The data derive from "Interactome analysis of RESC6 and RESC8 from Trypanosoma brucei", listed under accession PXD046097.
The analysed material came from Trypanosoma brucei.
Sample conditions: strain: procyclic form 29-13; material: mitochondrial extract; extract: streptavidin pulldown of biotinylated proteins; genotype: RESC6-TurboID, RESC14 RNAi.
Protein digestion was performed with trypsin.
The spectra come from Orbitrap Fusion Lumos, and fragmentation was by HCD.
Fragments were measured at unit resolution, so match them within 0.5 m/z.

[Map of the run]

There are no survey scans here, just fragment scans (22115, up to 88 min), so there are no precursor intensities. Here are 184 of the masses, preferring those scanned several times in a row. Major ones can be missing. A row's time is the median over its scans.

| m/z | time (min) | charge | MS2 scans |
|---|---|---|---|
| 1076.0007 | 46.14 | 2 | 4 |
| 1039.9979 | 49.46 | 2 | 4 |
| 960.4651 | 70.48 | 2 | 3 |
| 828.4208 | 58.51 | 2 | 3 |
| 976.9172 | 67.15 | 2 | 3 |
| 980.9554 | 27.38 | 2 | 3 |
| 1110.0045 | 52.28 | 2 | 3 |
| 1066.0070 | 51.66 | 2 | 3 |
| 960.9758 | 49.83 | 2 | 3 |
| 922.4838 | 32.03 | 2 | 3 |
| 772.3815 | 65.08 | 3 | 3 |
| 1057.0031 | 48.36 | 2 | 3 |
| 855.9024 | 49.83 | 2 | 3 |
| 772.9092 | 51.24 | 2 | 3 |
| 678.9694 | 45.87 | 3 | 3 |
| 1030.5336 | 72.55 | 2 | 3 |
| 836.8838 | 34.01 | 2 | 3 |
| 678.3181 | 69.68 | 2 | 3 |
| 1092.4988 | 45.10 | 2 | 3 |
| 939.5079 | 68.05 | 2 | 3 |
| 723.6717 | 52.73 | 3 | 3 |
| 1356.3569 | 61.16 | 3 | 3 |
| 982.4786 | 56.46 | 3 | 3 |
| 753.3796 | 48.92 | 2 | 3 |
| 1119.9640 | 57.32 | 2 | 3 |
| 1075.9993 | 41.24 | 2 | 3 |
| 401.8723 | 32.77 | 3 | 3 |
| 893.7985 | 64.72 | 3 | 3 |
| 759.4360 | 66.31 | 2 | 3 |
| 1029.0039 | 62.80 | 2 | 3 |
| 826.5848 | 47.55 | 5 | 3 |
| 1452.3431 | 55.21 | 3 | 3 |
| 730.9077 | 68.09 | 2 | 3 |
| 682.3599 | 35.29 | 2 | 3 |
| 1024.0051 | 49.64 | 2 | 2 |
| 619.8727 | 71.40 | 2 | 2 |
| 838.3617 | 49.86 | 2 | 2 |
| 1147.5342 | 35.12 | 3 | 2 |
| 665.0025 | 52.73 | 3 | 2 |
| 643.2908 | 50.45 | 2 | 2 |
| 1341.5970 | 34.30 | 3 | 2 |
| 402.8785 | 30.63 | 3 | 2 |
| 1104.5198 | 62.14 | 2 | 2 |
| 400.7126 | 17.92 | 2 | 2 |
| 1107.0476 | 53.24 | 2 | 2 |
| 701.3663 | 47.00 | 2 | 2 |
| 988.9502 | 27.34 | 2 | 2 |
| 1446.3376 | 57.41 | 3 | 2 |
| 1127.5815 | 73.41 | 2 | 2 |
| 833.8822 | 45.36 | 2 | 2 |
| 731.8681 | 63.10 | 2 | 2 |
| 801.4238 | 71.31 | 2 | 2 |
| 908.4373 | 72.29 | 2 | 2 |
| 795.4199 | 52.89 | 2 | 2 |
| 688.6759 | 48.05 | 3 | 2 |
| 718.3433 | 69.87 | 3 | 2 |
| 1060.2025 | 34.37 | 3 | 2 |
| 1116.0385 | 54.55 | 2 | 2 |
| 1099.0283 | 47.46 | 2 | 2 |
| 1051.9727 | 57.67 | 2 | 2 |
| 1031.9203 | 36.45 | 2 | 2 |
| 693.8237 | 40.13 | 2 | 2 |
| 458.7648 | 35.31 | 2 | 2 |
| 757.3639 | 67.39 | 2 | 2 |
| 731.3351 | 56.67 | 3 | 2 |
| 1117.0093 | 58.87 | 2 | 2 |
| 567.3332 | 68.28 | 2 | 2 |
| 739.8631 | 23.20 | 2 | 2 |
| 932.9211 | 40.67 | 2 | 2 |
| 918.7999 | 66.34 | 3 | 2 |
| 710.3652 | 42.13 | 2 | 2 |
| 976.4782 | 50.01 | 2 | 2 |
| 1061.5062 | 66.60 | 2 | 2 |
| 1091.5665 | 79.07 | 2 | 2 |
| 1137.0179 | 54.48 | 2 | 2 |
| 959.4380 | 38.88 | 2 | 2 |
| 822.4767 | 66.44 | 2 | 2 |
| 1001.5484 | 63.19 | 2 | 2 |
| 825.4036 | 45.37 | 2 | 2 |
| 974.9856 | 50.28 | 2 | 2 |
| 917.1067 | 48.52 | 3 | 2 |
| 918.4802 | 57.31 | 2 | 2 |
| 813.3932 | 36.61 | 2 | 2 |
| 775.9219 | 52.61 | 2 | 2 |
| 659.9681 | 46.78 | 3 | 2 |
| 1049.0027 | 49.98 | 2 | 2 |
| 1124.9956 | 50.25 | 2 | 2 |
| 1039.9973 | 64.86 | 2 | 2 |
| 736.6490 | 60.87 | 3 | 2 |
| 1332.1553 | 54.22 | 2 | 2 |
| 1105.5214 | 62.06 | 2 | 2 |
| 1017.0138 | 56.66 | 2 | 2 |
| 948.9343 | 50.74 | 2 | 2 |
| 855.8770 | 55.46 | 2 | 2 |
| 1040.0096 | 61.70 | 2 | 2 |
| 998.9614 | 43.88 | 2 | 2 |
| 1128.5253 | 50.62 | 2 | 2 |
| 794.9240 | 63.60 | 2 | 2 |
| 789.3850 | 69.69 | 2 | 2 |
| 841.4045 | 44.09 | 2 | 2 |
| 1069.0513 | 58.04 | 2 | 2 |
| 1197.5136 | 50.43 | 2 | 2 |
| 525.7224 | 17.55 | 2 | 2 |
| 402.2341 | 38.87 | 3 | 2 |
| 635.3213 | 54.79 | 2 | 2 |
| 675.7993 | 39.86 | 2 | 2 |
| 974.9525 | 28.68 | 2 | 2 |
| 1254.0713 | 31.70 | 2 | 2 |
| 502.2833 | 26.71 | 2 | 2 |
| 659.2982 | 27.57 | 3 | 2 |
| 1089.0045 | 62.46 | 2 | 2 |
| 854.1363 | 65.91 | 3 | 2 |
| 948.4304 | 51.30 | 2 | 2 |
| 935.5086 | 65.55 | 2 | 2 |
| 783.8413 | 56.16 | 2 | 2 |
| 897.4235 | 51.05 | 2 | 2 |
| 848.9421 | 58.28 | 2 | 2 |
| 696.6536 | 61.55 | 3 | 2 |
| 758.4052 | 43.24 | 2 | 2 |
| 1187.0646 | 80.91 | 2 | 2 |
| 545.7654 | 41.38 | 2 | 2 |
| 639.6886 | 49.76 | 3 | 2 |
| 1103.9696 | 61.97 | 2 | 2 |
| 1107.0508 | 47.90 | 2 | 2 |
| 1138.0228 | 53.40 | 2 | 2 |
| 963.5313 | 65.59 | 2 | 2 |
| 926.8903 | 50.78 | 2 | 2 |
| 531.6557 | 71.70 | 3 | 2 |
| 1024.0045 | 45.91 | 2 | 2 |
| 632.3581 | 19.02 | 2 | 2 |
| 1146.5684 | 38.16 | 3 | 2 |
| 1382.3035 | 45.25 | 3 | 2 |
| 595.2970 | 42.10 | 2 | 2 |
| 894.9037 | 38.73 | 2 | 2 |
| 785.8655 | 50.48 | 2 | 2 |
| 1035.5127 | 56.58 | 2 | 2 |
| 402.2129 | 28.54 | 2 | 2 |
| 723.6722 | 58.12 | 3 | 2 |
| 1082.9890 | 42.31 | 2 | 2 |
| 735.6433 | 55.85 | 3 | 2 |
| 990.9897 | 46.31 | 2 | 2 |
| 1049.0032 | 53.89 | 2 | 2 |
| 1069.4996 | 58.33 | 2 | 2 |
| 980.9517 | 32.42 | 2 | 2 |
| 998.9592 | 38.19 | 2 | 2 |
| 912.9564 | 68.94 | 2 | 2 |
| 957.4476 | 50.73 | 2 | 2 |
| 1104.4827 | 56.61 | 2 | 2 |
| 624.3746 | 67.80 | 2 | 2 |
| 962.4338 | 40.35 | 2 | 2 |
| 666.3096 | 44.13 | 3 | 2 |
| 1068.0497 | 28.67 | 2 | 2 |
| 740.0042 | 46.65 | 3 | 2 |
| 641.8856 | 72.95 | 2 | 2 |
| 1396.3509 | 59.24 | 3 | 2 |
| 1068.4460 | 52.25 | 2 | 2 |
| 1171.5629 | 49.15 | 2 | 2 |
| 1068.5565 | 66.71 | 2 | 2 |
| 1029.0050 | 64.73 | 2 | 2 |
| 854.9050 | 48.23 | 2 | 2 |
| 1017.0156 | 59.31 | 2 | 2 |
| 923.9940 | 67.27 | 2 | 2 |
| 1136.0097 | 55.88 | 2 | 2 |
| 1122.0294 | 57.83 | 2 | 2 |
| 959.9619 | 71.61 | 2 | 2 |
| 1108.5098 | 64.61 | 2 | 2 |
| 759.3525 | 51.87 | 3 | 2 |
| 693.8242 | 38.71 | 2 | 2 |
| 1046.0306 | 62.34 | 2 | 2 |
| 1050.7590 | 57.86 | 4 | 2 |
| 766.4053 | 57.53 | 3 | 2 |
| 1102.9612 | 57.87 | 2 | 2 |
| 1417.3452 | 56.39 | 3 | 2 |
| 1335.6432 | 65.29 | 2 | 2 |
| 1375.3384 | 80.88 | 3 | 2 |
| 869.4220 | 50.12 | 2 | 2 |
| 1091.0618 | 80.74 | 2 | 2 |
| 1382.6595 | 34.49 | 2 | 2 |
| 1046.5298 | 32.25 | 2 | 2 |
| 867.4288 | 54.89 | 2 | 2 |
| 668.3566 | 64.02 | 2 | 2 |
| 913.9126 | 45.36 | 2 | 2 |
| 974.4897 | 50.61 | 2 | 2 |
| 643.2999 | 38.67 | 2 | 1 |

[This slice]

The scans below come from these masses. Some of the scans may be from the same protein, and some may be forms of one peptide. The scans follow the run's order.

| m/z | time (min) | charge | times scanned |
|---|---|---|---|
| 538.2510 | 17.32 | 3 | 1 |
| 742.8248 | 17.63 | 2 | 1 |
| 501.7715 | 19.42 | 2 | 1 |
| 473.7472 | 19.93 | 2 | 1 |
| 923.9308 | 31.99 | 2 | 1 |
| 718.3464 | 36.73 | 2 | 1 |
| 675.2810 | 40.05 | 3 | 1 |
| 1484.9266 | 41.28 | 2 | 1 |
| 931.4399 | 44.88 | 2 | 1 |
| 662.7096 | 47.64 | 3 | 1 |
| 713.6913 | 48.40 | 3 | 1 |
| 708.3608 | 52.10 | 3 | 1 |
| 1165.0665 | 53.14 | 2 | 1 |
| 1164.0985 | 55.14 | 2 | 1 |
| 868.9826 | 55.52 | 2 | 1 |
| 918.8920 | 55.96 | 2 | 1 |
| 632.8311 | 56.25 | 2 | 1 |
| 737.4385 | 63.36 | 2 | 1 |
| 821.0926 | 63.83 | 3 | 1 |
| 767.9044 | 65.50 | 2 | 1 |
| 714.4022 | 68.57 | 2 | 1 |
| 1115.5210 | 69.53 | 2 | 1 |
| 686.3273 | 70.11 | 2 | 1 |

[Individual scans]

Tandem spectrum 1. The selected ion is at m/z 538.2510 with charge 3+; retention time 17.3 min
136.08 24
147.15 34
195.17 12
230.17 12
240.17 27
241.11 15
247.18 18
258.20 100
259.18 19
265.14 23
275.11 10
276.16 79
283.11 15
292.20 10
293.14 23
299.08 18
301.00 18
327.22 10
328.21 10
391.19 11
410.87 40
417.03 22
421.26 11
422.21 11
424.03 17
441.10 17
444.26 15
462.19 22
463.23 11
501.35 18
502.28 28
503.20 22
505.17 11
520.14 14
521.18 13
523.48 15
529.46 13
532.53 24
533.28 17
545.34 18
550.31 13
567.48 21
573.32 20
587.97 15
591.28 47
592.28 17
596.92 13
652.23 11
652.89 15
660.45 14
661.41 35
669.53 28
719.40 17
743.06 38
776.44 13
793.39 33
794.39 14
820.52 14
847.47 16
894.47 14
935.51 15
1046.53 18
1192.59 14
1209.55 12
Top hit: KYEEQDTKEADEK
ID confidence: secure, 99%
What each peak is:
- Y immonium, 136.08
- y1, 147.15
- y2-18, 258.20
- b2-17, 275.11
- y2, 276.16
- b2, 292.20
- y3, 391.19
- y7^2, 410.87
- b3, 421.26
- y4-18, 444.26
- y4, 462.19
- b4-17, 533.28
- b4, 550.31
- b9-18^2, 567.48
- y10-18^2, 587.97
- y5, 591.28
- y5 M+1, 592.28
- y10^2, 596.92
- y11^2, 661.41
- b11^2, 669.53
- y6, 719.40
- y12^2, 743.06
- b6, 793.39
- b6 M+1, 794.39
- y7, 820.52
- b7, 894.47
- y8, 935.51
- y10, 1192.59

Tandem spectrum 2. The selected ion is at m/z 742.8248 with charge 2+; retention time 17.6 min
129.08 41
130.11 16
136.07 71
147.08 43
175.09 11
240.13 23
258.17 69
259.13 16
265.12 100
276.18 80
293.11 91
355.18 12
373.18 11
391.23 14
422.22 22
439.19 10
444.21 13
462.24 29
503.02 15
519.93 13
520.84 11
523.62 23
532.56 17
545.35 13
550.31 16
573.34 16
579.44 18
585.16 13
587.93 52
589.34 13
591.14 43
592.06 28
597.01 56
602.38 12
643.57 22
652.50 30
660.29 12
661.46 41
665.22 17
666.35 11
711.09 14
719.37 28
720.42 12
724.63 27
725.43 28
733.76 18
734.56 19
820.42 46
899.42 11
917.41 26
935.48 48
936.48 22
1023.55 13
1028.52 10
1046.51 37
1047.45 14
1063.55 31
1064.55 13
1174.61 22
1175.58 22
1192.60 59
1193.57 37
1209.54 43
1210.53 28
Relative to scan 1, the neutral mass is about 128.10 Da lighter. The peaks in common include that scan's y4, y5, y6, y7, y8, y10, y10^2 and y11^2. Shifted by that mass: that scan's b3 to 293.11 (b2 here), b4 to 422.22 (b3 here), b6 to 665.22 (b5 here).
Top hit: YEEQDTKEADEK
ID confidence: secure, 99%
What each peak is:
- y1-18, 129.08
- y1, 147.08
- y2-18, 258.17
- a2, 265.12
- y2, 276.18
- b2, 293.11
- y3-18, 373.18
- y3, 391.23
- b3, 422.22
- y4-18, 444.21
- y4, 462.24
- y9^2, 532.56
- b4, 550.31
- y5, 591.14
- y10^2, 597.01
- y11^2, 661.46
- b5, 665.22
- y6, 719.37
- y6 M+1, 720.42
- parent-18^2, 733.76
- y7, 820.42
- y8-18, 917.41
- y8, 935.48
- y8 M+1, 936.48
- b8, 1023.55
- y9-17, 1046.51
- y9-17 M+1, 1047.45
- y9, 1063.55
- y9 M+1, 1064.55
- y10, 1192.60
- y10 M+1, 1193.57
- b10, 1209.54
- b10 M+1, 1210.53

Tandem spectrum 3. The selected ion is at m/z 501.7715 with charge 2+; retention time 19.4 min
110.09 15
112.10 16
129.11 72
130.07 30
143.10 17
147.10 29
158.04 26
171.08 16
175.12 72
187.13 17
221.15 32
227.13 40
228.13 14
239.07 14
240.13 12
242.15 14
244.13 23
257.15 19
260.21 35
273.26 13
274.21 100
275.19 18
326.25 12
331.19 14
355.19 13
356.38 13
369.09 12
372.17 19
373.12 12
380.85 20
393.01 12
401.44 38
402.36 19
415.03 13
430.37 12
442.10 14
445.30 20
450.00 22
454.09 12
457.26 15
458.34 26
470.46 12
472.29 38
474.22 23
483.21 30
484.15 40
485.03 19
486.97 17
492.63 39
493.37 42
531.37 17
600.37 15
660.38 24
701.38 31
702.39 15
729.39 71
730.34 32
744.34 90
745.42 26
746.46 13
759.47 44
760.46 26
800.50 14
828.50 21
Top hit: SRVEQEVR
ID confidence: secure, 99%
What each peak is:
- y1, 175.12
- b2-17, 227.13
- b2, 244.13
- y2-17 or y4-18^2, 257.15
- y2, 274.21
- b3-17, 326.25
- y7^2, 458.34
- b4, 472.29
- parent-18^2, 492.63
- y4, 531.37
- b5, 600.37
- y5, 660.38
- b6, 729.39
- b6 M+1, 730.34
- y6, 759.47
- y6 M+1, 760.46
- a7, 800.50
- b7, 828.50

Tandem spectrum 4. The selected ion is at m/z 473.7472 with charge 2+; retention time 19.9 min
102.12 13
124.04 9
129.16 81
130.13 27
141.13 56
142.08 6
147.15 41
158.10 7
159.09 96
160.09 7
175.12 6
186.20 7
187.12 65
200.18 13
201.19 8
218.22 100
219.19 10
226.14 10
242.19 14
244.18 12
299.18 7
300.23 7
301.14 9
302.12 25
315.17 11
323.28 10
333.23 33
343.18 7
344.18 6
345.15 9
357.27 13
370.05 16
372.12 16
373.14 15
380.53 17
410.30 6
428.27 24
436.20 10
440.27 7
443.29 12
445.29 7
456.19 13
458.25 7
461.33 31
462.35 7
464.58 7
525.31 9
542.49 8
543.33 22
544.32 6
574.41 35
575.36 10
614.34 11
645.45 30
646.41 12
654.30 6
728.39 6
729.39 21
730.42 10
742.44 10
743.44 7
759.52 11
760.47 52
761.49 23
Top hit: DAKEVADAK
ID confidence: secure, 99%
What each peak is:
- y1-18, 129.16
- y1, 147.15
- a2, 159.09
- b2, 187.12
- y2-18, 200.18
- y2, 218.22
- b3, 315.17
- y3, 333.23
- b5-18, 525.31
- b5, 543.33
- b5 M+1, 544.32
- b6, 614.34
- b7, 729.39
- b7 M+1, 730.42
- y7-18, 742.44
- y7, 760.47
- y7 M+1, 761.49

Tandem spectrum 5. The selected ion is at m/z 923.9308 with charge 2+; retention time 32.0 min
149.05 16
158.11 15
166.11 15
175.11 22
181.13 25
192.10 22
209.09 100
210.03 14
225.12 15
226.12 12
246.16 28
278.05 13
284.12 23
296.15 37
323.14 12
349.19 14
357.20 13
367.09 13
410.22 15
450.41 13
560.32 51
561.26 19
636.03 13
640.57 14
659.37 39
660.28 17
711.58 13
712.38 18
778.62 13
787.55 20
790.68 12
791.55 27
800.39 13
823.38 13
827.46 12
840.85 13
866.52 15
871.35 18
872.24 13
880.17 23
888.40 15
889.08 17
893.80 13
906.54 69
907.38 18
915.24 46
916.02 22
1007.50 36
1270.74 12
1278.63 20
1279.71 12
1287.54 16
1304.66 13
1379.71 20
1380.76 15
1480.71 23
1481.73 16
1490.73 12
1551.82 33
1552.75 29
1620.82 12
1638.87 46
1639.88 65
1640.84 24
Top hit: NKNADGEDYEAPALSPR
ID confidence: favoured, 75%
What each peak is:
- y1-17, 158.11
- y1, 175.11
- b2-18, 225.12
- b3, 357.20
- b4-18, 410.22
- y6, 640.57
- y7, 711.58
- b7-17, 712.38
- y8-17, 823.38
- b8-17, 827.46
- parent-18^2, 915.24
- b9, 1007.50
- b12-17 or y12-17, 1287.54
- y12 or b12, 1304.66
- y14, 1490.73

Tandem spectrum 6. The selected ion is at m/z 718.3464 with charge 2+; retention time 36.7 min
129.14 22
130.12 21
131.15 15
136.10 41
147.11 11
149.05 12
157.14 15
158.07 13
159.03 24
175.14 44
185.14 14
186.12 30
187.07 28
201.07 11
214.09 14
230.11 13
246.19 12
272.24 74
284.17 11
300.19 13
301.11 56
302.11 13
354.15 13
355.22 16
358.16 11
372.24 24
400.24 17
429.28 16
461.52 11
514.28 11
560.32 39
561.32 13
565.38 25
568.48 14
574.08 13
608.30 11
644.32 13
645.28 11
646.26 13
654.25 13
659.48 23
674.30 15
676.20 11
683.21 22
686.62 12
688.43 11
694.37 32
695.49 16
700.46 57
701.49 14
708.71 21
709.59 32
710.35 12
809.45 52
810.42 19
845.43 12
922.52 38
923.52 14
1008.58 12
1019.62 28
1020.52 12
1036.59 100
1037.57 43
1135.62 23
Top hit: ADNVNLDEFKDR
ID confidence: secure, 99%
What each peak is:
- y1-18, 157.14
- a2, 159.03
- y1, 175.14
- b2, 187.07
- b3-17, 284.17
- b3, 301.11
- a4, 372.24
- b4, 400.24
- b5, 514.28
- y4, 565.38
- y9^2, 568.48
- y5, 694.37
- y5 M+1, 695.49
- parent-18^2, 709.59
- y6, 809.45
- y6 M+1, 810.42
- y7, 922.52
- y7 M+1, 923.52
- y8, 1036.59
- y8 M+1, 1037.57
- y9, 1135.62

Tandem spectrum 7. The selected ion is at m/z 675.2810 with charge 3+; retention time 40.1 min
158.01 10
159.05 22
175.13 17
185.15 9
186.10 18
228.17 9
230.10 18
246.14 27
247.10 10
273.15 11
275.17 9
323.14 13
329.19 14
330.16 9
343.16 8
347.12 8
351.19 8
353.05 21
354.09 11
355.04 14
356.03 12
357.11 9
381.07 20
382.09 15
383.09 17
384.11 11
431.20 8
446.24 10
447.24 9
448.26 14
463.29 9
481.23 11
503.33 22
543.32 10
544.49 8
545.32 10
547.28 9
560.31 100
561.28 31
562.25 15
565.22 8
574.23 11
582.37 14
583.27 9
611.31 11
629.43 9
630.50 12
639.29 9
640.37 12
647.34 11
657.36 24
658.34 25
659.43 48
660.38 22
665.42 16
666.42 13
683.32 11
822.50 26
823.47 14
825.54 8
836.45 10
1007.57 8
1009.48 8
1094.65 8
Top hit: no confident match

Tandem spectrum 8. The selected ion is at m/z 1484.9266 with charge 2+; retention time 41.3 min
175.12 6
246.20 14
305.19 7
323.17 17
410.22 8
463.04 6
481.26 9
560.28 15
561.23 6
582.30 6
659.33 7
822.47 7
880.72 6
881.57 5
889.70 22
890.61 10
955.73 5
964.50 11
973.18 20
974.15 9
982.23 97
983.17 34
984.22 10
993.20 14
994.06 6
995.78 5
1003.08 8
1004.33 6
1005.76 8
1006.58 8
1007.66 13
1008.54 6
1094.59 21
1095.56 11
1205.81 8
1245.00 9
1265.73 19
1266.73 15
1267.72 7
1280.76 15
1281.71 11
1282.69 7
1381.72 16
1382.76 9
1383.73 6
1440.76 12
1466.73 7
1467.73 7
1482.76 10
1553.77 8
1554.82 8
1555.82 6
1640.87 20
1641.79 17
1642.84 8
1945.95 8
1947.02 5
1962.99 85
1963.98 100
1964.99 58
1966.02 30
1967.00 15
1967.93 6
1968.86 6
Top hit: no peptide assigned

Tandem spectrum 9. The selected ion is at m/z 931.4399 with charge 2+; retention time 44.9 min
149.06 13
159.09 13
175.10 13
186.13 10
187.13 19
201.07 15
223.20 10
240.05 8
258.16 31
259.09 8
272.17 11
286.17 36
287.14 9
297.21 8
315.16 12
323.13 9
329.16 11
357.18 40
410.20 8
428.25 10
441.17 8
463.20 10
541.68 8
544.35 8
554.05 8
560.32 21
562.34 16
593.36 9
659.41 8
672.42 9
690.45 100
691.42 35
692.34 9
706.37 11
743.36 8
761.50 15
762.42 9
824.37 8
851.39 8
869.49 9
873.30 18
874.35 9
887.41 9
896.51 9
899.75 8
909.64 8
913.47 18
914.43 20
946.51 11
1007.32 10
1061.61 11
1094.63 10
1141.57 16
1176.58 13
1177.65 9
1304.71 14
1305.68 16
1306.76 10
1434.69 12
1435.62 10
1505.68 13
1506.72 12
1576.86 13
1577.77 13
Top hit: VWAAEEDDANAPPTTFK
ID confidence: secure, 99%
What each peak is:
- W immonium, 159.09
- a2, 258.16
- b2, 286.17
- a3, 329.16
- b3, 357.18
- b4-18, 410.20
- b4, 428.25
- y5, 593.36
- y6-18, 672.42
- y6, 690.45
- y6 M+1, 691.42
- y7-18, 743.36
- y7, 761.50
- y7 M+1, 762.42
- y9, 946.51
- y10, 1061.61
- y11, 1176.58
- y11 M+1, 1177.65
- y12, 1305.68
- y12 M+1, 1306.76
- y13, 1434.69
- y13 M+1, 1435.62
- y14, 1505.68
- y14 M+1, 1506.72
- y15, 1576.86
- y15 M+1, 1577.77

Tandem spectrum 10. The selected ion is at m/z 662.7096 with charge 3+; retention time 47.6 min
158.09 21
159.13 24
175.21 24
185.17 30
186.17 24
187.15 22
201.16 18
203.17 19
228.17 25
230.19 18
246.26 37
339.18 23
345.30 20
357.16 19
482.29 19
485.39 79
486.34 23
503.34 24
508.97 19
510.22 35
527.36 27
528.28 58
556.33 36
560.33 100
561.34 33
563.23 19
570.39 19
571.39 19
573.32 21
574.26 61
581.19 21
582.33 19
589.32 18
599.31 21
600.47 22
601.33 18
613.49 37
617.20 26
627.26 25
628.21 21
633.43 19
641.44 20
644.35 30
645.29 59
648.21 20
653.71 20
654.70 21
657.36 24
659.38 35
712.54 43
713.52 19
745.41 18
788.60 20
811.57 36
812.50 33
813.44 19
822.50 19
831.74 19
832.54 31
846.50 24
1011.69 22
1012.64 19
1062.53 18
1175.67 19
Top hit: KTFTYNGYSLVVKPLQK
ID confidence: secure, 99%
What each peak is:
- b2, 230.19
- y4, 485.39
- y4 M+1, 486.34
- y5, 613.49
- b5, 641.44
- y6, 712.54
- y6 M+1, 713.52
- y7, 811.57
- y9, 1011.69
- b9, 1062.53
- b10, 1175.67

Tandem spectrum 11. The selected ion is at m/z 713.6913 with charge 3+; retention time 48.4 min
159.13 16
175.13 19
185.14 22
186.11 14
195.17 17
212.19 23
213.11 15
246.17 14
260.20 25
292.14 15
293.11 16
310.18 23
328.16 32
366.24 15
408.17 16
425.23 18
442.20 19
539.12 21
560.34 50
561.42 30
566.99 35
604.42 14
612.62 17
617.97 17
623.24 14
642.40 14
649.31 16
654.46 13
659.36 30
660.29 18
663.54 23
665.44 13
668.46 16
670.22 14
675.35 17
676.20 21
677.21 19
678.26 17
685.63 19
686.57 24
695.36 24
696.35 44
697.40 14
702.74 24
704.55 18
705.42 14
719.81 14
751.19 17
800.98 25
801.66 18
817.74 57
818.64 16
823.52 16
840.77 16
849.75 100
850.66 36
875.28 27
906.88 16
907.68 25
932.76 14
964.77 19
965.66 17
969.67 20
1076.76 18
Top hit: NPDDPTEM(ox)FPRPPQQILK
ID confidence: secure, 99%
What each peak is:
- b2-17, 195.17
- b2, 212.19
- y2, 260.20
- b3-17, 310.18
- b4-17, 425.23
- b4, 442.20
- y9^2 or b5, 539.12
- y14^3, 566.99
- y10^2, 612.62
- b6-17, 623.24
- y13^2, 800.98
- y7, 823.52
- y14^2, 849.75
- y15^2, 906.88
- y16^2, 964.77
- y9, 1076.76

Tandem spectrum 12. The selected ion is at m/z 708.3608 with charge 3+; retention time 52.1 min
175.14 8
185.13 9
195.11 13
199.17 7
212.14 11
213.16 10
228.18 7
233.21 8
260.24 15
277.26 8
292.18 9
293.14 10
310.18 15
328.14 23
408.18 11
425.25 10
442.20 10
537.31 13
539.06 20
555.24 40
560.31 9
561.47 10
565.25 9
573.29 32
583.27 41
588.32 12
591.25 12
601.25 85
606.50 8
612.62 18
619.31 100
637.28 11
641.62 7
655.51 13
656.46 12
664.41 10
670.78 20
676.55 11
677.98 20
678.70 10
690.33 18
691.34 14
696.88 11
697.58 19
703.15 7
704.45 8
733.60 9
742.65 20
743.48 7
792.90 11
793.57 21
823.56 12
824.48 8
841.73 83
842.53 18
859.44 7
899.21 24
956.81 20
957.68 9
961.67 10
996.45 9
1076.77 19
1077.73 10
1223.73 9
Against scan 11, the neutral mass is about 15.99 Da lighter. Recurring here: scan 11's b2, b4, y2, y7, y9 and y10^2. Shifted by that mass, divided by the ion's charge: scan 11's y13^2 to 792.90, y14^2 to 841.73, y14^3 to 561.47, y15^2 to 899.21, y16^2 to 956.81.
Top hit: NPDDPTEMFPRPPQQILK
ID confidence: secure, 99%
What each peak is:
- b2-17, 195.11
- b2, 212.14
- y2, 260.24
- b3-17, 310.18
- b4-17, 425.25
- b4, 442.20
- y9^2 or b5, 539.06
- y14^3, 561.47
- y10^2, 612.62
- y11^2, 677.98
- b12-18^2, 690.33
- y12-18^2, 733.60
- y12^2, 742.65
- y13^2, 792.90
- y7, 823.56
- y7 M+1, 824.48
- y14^2, 841.73
- y15^2, 899.21
- y16^2, 956.81
- y8-18, 961.67
- y9, 1076.77
- y9 M+1, 1077.73
- y10, 1223.73

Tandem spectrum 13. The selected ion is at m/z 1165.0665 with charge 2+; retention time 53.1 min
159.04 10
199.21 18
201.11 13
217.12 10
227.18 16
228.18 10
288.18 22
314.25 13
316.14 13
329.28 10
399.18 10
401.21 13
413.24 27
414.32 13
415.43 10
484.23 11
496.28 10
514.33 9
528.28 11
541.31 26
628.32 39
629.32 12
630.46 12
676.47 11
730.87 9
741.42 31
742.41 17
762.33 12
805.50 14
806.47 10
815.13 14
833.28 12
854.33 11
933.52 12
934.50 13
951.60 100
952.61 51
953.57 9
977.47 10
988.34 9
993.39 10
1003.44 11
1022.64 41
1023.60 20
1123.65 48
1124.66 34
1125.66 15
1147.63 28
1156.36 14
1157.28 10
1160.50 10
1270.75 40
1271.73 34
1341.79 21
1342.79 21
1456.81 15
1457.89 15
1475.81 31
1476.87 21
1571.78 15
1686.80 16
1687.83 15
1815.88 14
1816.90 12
Top hit: LLSEAEDDDAFTAPILSGAHEK
ID confidence: secure, 99%
What each peak is:
- a2, 199.21
- b2, 227.18
- b3, 314.25
- y3, 413.24
- y4, 484.23
- b5-18, 496.28
- b5, 514.33
- y5, 541.31
- y6, 628.32
- y6 M+1, 629.32
- y7, 741.42
- y7 M+1, 742.41
- y9-18, 933.52
- y9-17, 934.50
- y9, 951.60
- y9 M+1, 952.61
- b9, 988.34
- y10, 1022.64
- y10 M+1, 1023.60
- y11, 1123.65
- y11 M+1, 1124.66
- parent-18^2, 1156.36
- y12, 1270.75
- y12 M+1, 1271.73
- y13, 1341.79
- y13 M+1, 1342.79
- y14, 1456.81
- y14 M+1, 1457.89
- b14, 1475.81
- b14 M+1, 1476.87
- y15, 1571.78
- y16, 1686.80
- y16 M+1, 1687.83
- y17, 1815.88
- y17 M+1, 1816.90

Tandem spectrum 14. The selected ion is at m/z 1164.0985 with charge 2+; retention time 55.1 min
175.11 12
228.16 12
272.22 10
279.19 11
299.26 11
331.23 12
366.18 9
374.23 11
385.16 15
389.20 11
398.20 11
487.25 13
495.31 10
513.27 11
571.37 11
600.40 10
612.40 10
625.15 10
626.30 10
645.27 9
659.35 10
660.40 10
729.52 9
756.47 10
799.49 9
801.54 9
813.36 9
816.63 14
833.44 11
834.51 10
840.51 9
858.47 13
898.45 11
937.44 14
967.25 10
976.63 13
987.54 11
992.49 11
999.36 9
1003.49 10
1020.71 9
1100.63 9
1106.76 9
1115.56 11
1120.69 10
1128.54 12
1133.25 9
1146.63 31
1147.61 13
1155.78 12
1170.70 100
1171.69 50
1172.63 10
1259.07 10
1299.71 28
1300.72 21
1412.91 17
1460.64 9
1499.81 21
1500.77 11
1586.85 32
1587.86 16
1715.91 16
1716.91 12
Top hit: GALGVDVESSLEPSQEEIIAQR
ID confidence: secure, 99%
What each peak is:
- y1, 175.11
- b4, 299.26
- y3, 374.23
- b5, 398.20
- y4, 487.25
- b6-18, 495.31
- b6, 513.27
- y5, 600.40
- b7, 612.40
- y6, 729.52
- y7-18, 840.51
- y7, 858.47
- y10, 1170.70
- y10 M+1, 1171.69
- y11, 1299.71
- y11 M+1, 1300.72
- y12, 1412.91
- y13, 1499.81
- y13 M+1, 1500.77
- y14, 1586.85
- y14 M+1, 1587.86
- y15, 1715.91
- y15 M+1, 1716.91

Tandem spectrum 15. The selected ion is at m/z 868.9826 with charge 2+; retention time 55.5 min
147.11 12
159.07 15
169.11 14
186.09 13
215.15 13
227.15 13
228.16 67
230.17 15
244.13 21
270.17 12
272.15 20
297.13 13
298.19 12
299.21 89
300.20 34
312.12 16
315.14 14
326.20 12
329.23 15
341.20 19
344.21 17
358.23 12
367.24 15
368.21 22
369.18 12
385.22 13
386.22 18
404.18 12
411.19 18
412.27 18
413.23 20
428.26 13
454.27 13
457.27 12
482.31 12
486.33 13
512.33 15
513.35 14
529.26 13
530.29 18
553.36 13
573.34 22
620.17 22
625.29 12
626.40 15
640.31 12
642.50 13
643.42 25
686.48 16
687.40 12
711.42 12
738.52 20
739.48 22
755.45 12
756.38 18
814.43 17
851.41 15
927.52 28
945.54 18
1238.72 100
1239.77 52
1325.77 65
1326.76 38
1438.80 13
Top hit: LNALSPDVLQLSGANPK
ID confidence: secure, 99%
What each peak is:
- y1, 147.11
- y2-17, 227.15
- b2, 228.16
- y2, 244.13
- b3, 299.21
- y3-17, 341.20
- y3, 358.23
- y4-18, 411.19
- b5-17, 482.31
- y5, 486.33
- y6, 573.34
- y7, 686.48
- b7, 711.42
- y15^2, 755.45
- y8, 814.43
- y9, 927.52
- y12, 1238.72
- y12 M+1, 1239.77
- y13, 1325.77
- y13 M+1, 1326.76
- y14, 1438.80

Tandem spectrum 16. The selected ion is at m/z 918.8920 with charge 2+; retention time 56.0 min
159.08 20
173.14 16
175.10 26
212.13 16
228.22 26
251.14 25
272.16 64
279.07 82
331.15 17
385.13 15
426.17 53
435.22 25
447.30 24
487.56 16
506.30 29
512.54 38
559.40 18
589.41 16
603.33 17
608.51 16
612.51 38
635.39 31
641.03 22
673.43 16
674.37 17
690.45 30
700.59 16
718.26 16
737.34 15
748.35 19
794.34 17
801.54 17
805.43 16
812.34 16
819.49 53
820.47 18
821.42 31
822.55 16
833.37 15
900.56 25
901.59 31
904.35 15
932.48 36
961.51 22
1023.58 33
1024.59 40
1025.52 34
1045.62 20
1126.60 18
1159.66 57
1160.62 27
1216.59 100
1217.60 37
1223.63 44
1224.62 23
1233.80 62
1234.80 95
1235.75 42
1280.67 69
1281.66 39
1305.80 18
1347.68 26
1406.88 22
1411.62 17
Top hit: YDFMGPTGM(ox)WEAYPR
ID confidence: secure, 99%
What each peak is:
- W immonium, 159.08
- y1, 175.10
- a2, 251.14
- y2, 272.16
- b2, 279.07
- b3, 426.17
- y3, 435.22
- y4, 506.30
- y10-18^2, 603.33
- y10^2, 612.51
- y5, 635.39
- y11^2, 641.03
- b7-18, 794.34
- b7, 812.34
- y6, 821.42
- y6 M+1, 822.55
- y8, 1025.52
- y9, 1126.60
- y10, 1223.63
- y10 M+1, 1224.62
- y11, 1280.67
- y11 M+1, 1281.66
- y12, 1411.62

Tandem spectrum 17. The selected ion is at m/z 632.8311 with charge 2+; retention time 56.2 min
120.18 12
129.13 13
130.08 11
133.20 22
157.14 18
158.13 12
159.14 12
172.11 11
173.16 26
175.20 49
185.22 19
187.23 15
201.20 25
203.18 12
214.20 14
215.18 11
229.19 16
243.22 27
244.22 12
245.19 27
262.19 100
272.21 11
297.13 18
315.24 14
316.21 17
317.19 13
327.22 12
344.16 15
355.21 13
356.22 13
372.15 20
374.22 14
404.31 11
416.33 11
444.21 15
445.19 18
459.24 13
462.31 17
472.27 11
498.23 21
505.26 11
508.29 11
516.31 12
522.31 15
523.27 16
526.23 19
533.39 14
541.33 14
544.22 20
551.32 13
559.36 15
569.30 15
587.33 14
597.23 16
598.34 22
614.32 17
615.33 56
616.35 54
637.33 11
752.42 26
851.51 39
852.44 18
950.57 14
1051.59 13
Top hit: VNTVVDDLFSR
ID confidence: secure, 99%
What each peak is:
- F immonium, 120.18
- y1-18, 157.14
- y1, 175.20
- b2, 214.20
- y2-17, 245.19
- y2, 262.19
- b3-18, 297.13
- b3, 315.24
- y4, 522.31
- y5, 637.33
- y6, 752.42
- y7, 851.51
- y7 M+1, 852.44
- y8, 950.57
- y9, 1051.59

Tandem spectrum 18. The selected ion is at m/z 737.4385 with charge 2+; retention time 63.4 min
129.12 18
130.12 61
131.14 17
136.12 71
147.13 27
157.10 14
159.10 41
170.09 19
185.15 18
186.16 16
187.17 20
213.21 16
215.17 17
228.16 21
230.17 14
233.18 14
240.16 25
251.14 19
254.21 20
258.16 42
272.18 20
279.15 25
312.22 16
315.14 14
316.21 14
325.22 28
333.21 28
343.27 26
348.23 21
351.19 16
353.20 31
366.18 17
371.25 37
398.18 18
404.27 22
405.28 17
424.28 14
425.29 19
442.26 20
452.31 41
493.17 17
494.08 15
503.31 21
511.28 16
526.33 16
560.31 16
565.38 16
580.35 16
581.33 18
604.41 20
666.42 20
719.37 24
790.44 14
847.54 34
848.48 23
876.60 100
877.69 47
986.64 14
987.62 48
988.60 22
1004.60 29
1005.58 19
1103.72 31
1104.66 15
Top hit: VGTLVQPLTLTFGK
ID confidence: secure, 99%
What each peak is:
- a2 or y1-18, 129.12
- y1-17, 130.12
- y1, 147.13
- b2, 157.10
- y2-17, 187.17
- a3, 230.17
- b3-18, 240.16
- b3, 258.16
- y3-18, 333.21
- a4, 343.27
- y3, 351.19
- b4-18, 353.20
- b4, 371.25
- a5, 442.26
- y4, 452.31
- y5, 565.38
- b6-18, 580.35
- b6-17, 581.33
- y6, 666.42
- b8-18, 790.44
- y8, 876.60
- y8 M+1, 877.69
- y9-17, 987.62
- y9-17 M+1, 988.60
- y9, 1004.60
- y10, 1103.72
- y10 M+1, 1104.66

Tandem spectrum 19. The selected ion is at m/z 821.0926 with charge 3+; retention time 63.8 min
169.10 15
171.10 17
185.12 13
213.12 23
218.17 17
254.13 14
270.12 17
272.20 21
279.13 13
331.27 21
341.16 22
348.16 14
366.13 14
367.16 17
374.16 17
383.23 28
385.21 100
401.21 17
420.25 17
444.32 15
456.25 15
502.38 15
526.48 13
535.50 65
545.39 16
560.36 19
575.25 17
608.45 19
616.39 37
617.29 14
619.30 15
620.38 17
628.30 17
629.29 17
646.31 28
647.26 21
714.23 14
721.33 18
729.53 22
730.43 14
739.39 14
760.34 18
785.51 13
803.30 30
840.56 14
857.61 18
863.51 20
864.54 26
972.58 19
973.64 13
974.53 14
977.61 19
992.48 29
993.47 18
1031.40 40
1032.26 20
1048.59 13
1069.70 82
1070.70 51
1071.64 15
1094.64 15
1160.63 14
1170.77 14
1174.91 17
Top hit: IGTEPFEKEEMTPDQLATLLAK
ID confidence: secure, 99%
What each peak is:
- b2, 171.10
- y2, 218.17
- b3-18, 254.13
- b3, 272.20
- y3, 331.27
- b4-18, 383.23
- b4, 401.21
- y4, 444.32
- y10^2, 535.50
- y5, 545.39
- y6, 616.39
- y6 M+1, 617.29
- b11^2, 646.31
- y7, 729.53
- y8-17, 840.56
- y8, 857.61
- y9, 972.58
- y9 M+1, 973.64
- y18^2 or b9, 1031.40
- y10, 1069.70
- y10 M+1, 1070.70
- b10, 1160.63
- y11, 1170.77
- y21^2, 1174.91

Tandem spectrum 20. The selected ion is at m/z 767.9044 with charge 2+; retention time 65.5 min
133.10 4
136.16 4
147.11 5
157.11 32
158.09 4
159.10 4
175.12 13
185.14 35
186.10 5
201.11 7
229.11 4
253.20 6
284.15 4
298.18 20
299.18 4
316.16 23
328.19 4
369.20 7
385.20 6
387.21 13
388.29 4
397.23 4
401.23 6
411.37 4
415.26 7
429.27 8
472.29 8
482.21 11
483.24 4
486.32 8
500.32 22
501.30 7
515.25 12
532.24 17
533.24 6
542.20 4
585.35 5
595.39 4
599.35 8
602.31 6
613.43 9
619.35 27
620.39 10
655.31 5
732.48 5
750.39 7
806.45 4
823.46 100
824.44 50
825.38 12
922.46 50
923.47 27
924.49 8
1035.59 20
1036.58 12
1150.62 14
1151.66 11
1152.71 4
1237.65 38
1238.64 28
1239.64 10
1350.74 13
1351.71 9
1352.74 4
Top hit: AIISDLVGFSPMER
ID confidence: secure, 99%
What each peak is:
- a2 or y1-18, 157.11
- y1, 175.12
- b2, 185.14
- b3, 298.18
- b4, 385.20
- a5, 472.29
- b5-18, 482.21
- b5-18 M+1, 483.24
- b5, 500.32
- b5 M+1, 501.30
- y4-17, 515.25
- y4, 532.24
- y4 M+1, 533.24
- a6, 585.35
- b6-18, 595.39
- y5-17, 602.31
- b6, 613.43
- y5, 619.35
- y5 M+1, 620.39
- y13^2, 732.48
- y7-17, 806.45
- y7, 823.46
- y7 M+1, 824.44
- y8, 922.46
- y8 M+1, 923.47
- y9, 1035.59
- y9 M+1, 1036.58
- y10, 1150.62
- y10 M+1, 1151.66
- y11, 1237.65
- y11 M+1, 1238.64
- y12, 1350.74
- y12 M+1, 1351.71

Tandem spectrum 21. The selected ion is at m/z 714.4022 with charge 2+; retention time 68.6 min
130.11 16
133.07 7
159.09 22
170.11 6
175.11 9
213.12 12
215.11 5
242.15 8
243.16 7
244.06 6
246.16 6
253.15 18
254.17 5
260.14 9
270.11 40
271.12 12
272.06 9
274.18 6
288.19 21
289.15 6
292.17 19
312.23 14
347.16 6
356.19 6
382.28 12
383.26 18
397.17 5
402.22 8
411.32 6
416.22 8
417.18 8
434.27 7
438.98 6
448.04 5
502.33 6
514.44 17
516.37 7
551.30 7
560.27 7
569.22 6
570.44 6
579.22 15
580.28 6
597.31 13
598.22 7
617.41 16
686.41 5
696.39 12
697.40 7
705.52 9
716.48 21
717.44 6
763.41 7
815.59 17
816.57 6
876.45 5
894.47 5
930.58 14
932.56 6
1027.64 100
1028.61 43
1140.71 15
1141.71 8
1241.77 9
Top hit: WTLPDVVTVEIR
ID confidence: secure, 99%
What each peak is:
- y1, 175.11
- a2, 260.14
- b2-18 or y2-18, 270.11
- b2 or y2, 288.19
- b3-18, 383.26
- y9^2, 514.44
- y4, 516.37
- y5, 617.41
- parent-18^2, 705.52
- y6, 716.48
- y6 M+1, 717.44
- y7, 815.59
- y7 M+1, 816.57
- b8-18, 894.47
- y8, 930.58
- y9, 1027.64
- y9 M+1, 1028.61
- y10, 1140.71
- y10 M+1, 1141.71
- y11, 1241.77

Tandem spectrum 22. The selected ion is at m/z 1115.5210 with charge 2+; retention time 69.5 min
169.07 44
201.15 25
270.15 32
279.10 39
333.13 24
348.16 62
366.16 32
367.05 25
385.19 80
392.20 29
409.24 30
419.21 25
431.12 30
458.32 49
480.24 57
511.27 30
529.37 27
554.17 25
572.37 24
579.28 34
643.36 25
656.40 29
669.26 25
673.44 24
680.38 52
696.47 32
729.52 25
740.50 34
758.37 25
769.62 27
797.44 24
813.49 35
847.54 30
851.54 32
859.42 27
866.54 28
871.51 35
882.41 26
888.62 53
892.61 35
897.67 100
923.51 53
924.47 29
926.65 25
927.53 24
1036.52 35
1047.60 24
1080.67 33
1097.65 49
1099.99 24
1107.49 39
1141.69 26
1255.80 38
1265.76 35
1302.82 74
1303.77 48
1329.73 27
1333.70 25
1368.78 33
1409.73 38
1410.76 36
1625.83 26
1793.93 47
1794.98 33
Top hit: no reliable match

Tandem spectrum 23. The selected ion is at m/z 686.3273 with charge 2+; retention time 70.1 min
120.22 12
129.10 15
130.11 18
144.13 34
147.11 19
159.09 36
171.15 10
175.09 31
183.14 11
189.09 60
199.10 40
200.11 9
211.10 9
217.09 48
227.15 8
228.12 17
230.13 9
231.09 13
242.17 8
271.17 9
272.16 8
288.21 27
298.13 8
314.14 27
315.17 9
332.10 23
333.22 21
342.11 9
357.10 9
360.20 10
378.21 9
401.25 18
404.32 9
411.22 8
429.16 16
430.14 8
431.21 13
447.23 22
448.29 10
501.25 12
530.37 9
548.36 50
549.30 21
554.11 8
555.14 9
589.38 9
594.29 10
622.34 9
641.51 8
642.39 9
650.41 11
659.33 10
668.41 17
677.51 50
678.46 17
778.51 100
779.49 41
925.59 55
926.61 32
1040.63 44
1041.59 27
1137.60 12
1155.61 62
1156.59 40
Top hit: DTDDFTEFLLR
ID confidence: secure, 99%
What each peak is:
- F immonium, 120.22
- y1, 175.09
- a2, 189.09
- b2-18, 199.10
- b2, 217.09
- y2-17, 271.17
- y2, 288.21
- b3-18, 314.14
- b3, 332.10
- y3, 401.25
- b4-18, 429.16
- b4, 447.23
- y4-18, 530.37
- y4, 548.36
- y4 M+1, 549.30
- b5, 594.29
- y6, 778.51
- y6 M+1, 779.49
- y7, 925.59
- y7 M+1, 926.61
- y8, 1040.63
- y8 M+1, 1041.59
- y9-18, 1137.60
- y9, 1155.61
- y9 M+1, 1156.59

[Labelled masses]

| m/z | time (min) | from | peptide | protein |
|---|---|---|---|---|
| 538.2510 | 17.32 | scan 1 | KYEEQDTKEADEK | Uncharacterized protein (Q4GYF5) |
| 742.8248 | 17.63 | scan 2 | YEEQDTKEADEK | Uncharacterized protein (Q4GYF5) |
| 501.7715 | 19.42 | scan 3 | SRVEQEVR | Methyltransferase domain-containing protein (Q38BY6) |
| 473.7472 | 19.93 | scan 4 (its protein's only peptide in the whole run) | DAKEVADAK | Tb05.45E22.570 (rests on one peptide) |
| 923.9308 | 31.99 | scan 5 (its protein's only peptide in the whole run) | NKNADGEDYEAPALSPR (uncertain) | Tb03.3K10.370, if the peptide is right (rests on one peptide) |
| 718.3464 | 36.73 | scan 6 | ADNVNLDEFKDR | Present in the outer mitochondrial membrane proteome 10 (Q382L8) |
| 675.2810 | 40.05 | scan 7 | no label | - |
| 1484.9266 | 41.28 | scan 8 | no label | - |
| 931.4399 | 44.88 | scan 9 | VWAAEEDDANAPPTTFK | Uncharacterized protein (Q4GYF5) |
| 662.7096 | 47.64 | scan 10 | KTFTYNGYSLVVKPLQK | Present in the outer mitochondrial membrane proteome 10 (Q382L8) |
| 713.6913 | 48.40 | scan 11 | NPDDPTEM(ox)FPRPPQQILK | Uncharacterized protein (Q4GYF5) |
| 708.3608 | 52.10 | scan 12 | NPDDPTEMFPRPPQQILK | Uncharacterized protein (Q4GYF5) |
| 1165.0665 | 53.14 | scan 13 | LLSEAEDDDAFTAPILSGAHEK | Present in the outer mitochondrial membrane proteome 10 (Q382L8) |
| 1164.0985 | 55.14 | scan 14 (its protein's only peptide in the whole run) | GALGVDVESSLEPSQEEIIAQR | Archaic translocase outer mitochondrial membrane 40 (Q38E31) (rests on one peptide) |
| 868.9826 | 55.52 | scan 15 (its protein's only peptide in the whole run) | LNALSPDVLQLSGANPK | tRNA pseudouridine synthase A, putative (Q38AZ7) (rests on one peptide) |
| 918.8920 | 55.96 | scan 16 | YDFMGPTGM(ox)WEAYPR | Uncharacterized protein (Q4GYF5) |
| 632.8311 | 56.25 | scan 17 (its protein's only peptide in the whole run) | VNTVVDDLFSR | Uncharacterized protein (Q383G6) (rests on one peptide) |
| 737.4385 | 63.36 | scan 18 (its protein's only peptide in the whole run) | VGTLVQPLTLTFGK | Tb03.28C22.510 (rests on one peptide) |
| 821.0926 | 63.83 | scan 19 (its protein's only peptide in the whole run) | IGTEPFEKEEMTPDQLATLLAK | REL2 (rests on one peptide) |
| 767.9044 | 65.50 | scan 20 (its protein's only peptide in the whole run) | AIISDLVGFSPMER | Ribosomal protein L36, putative (Q38CY6) (rests on one peptide) |
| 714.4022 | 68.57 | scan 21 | WTLPDVVTVEIR | Pentacotripeptide-repeat region of PRORP domain-containing protein (Q388S7) |
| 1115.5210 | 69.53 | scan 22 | no label | - |
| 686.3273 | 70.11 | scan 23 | DTDDFTEFLLR | Methyltransferase domain-containing protein (Q38BY6) |

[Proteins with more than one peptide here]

- Scans 1, 2, 9, 11, 12 and 16: 5 peptides of Uncharacterized protein (TB927.1.4230, Q4GYF5). These scans cover residues 18-34, 140-157, 176-190 and 363-375 of its 426 residues.
- Scans 3 and 23: 2 peptides of Methyltransferase domain-containing protein (Tb10.70.5080, Q38BY6). These scans cover residues 138-148 and 613-620 of its 811 residues.
- Scans 6, 10 and 13: 3 peptides of Present in the outer mitochondrial membrane proteome 10 (Tb11.01.4740, Q382L8). These scans cover residues 30-51, 171-182 and 359-375 of its 560 residues.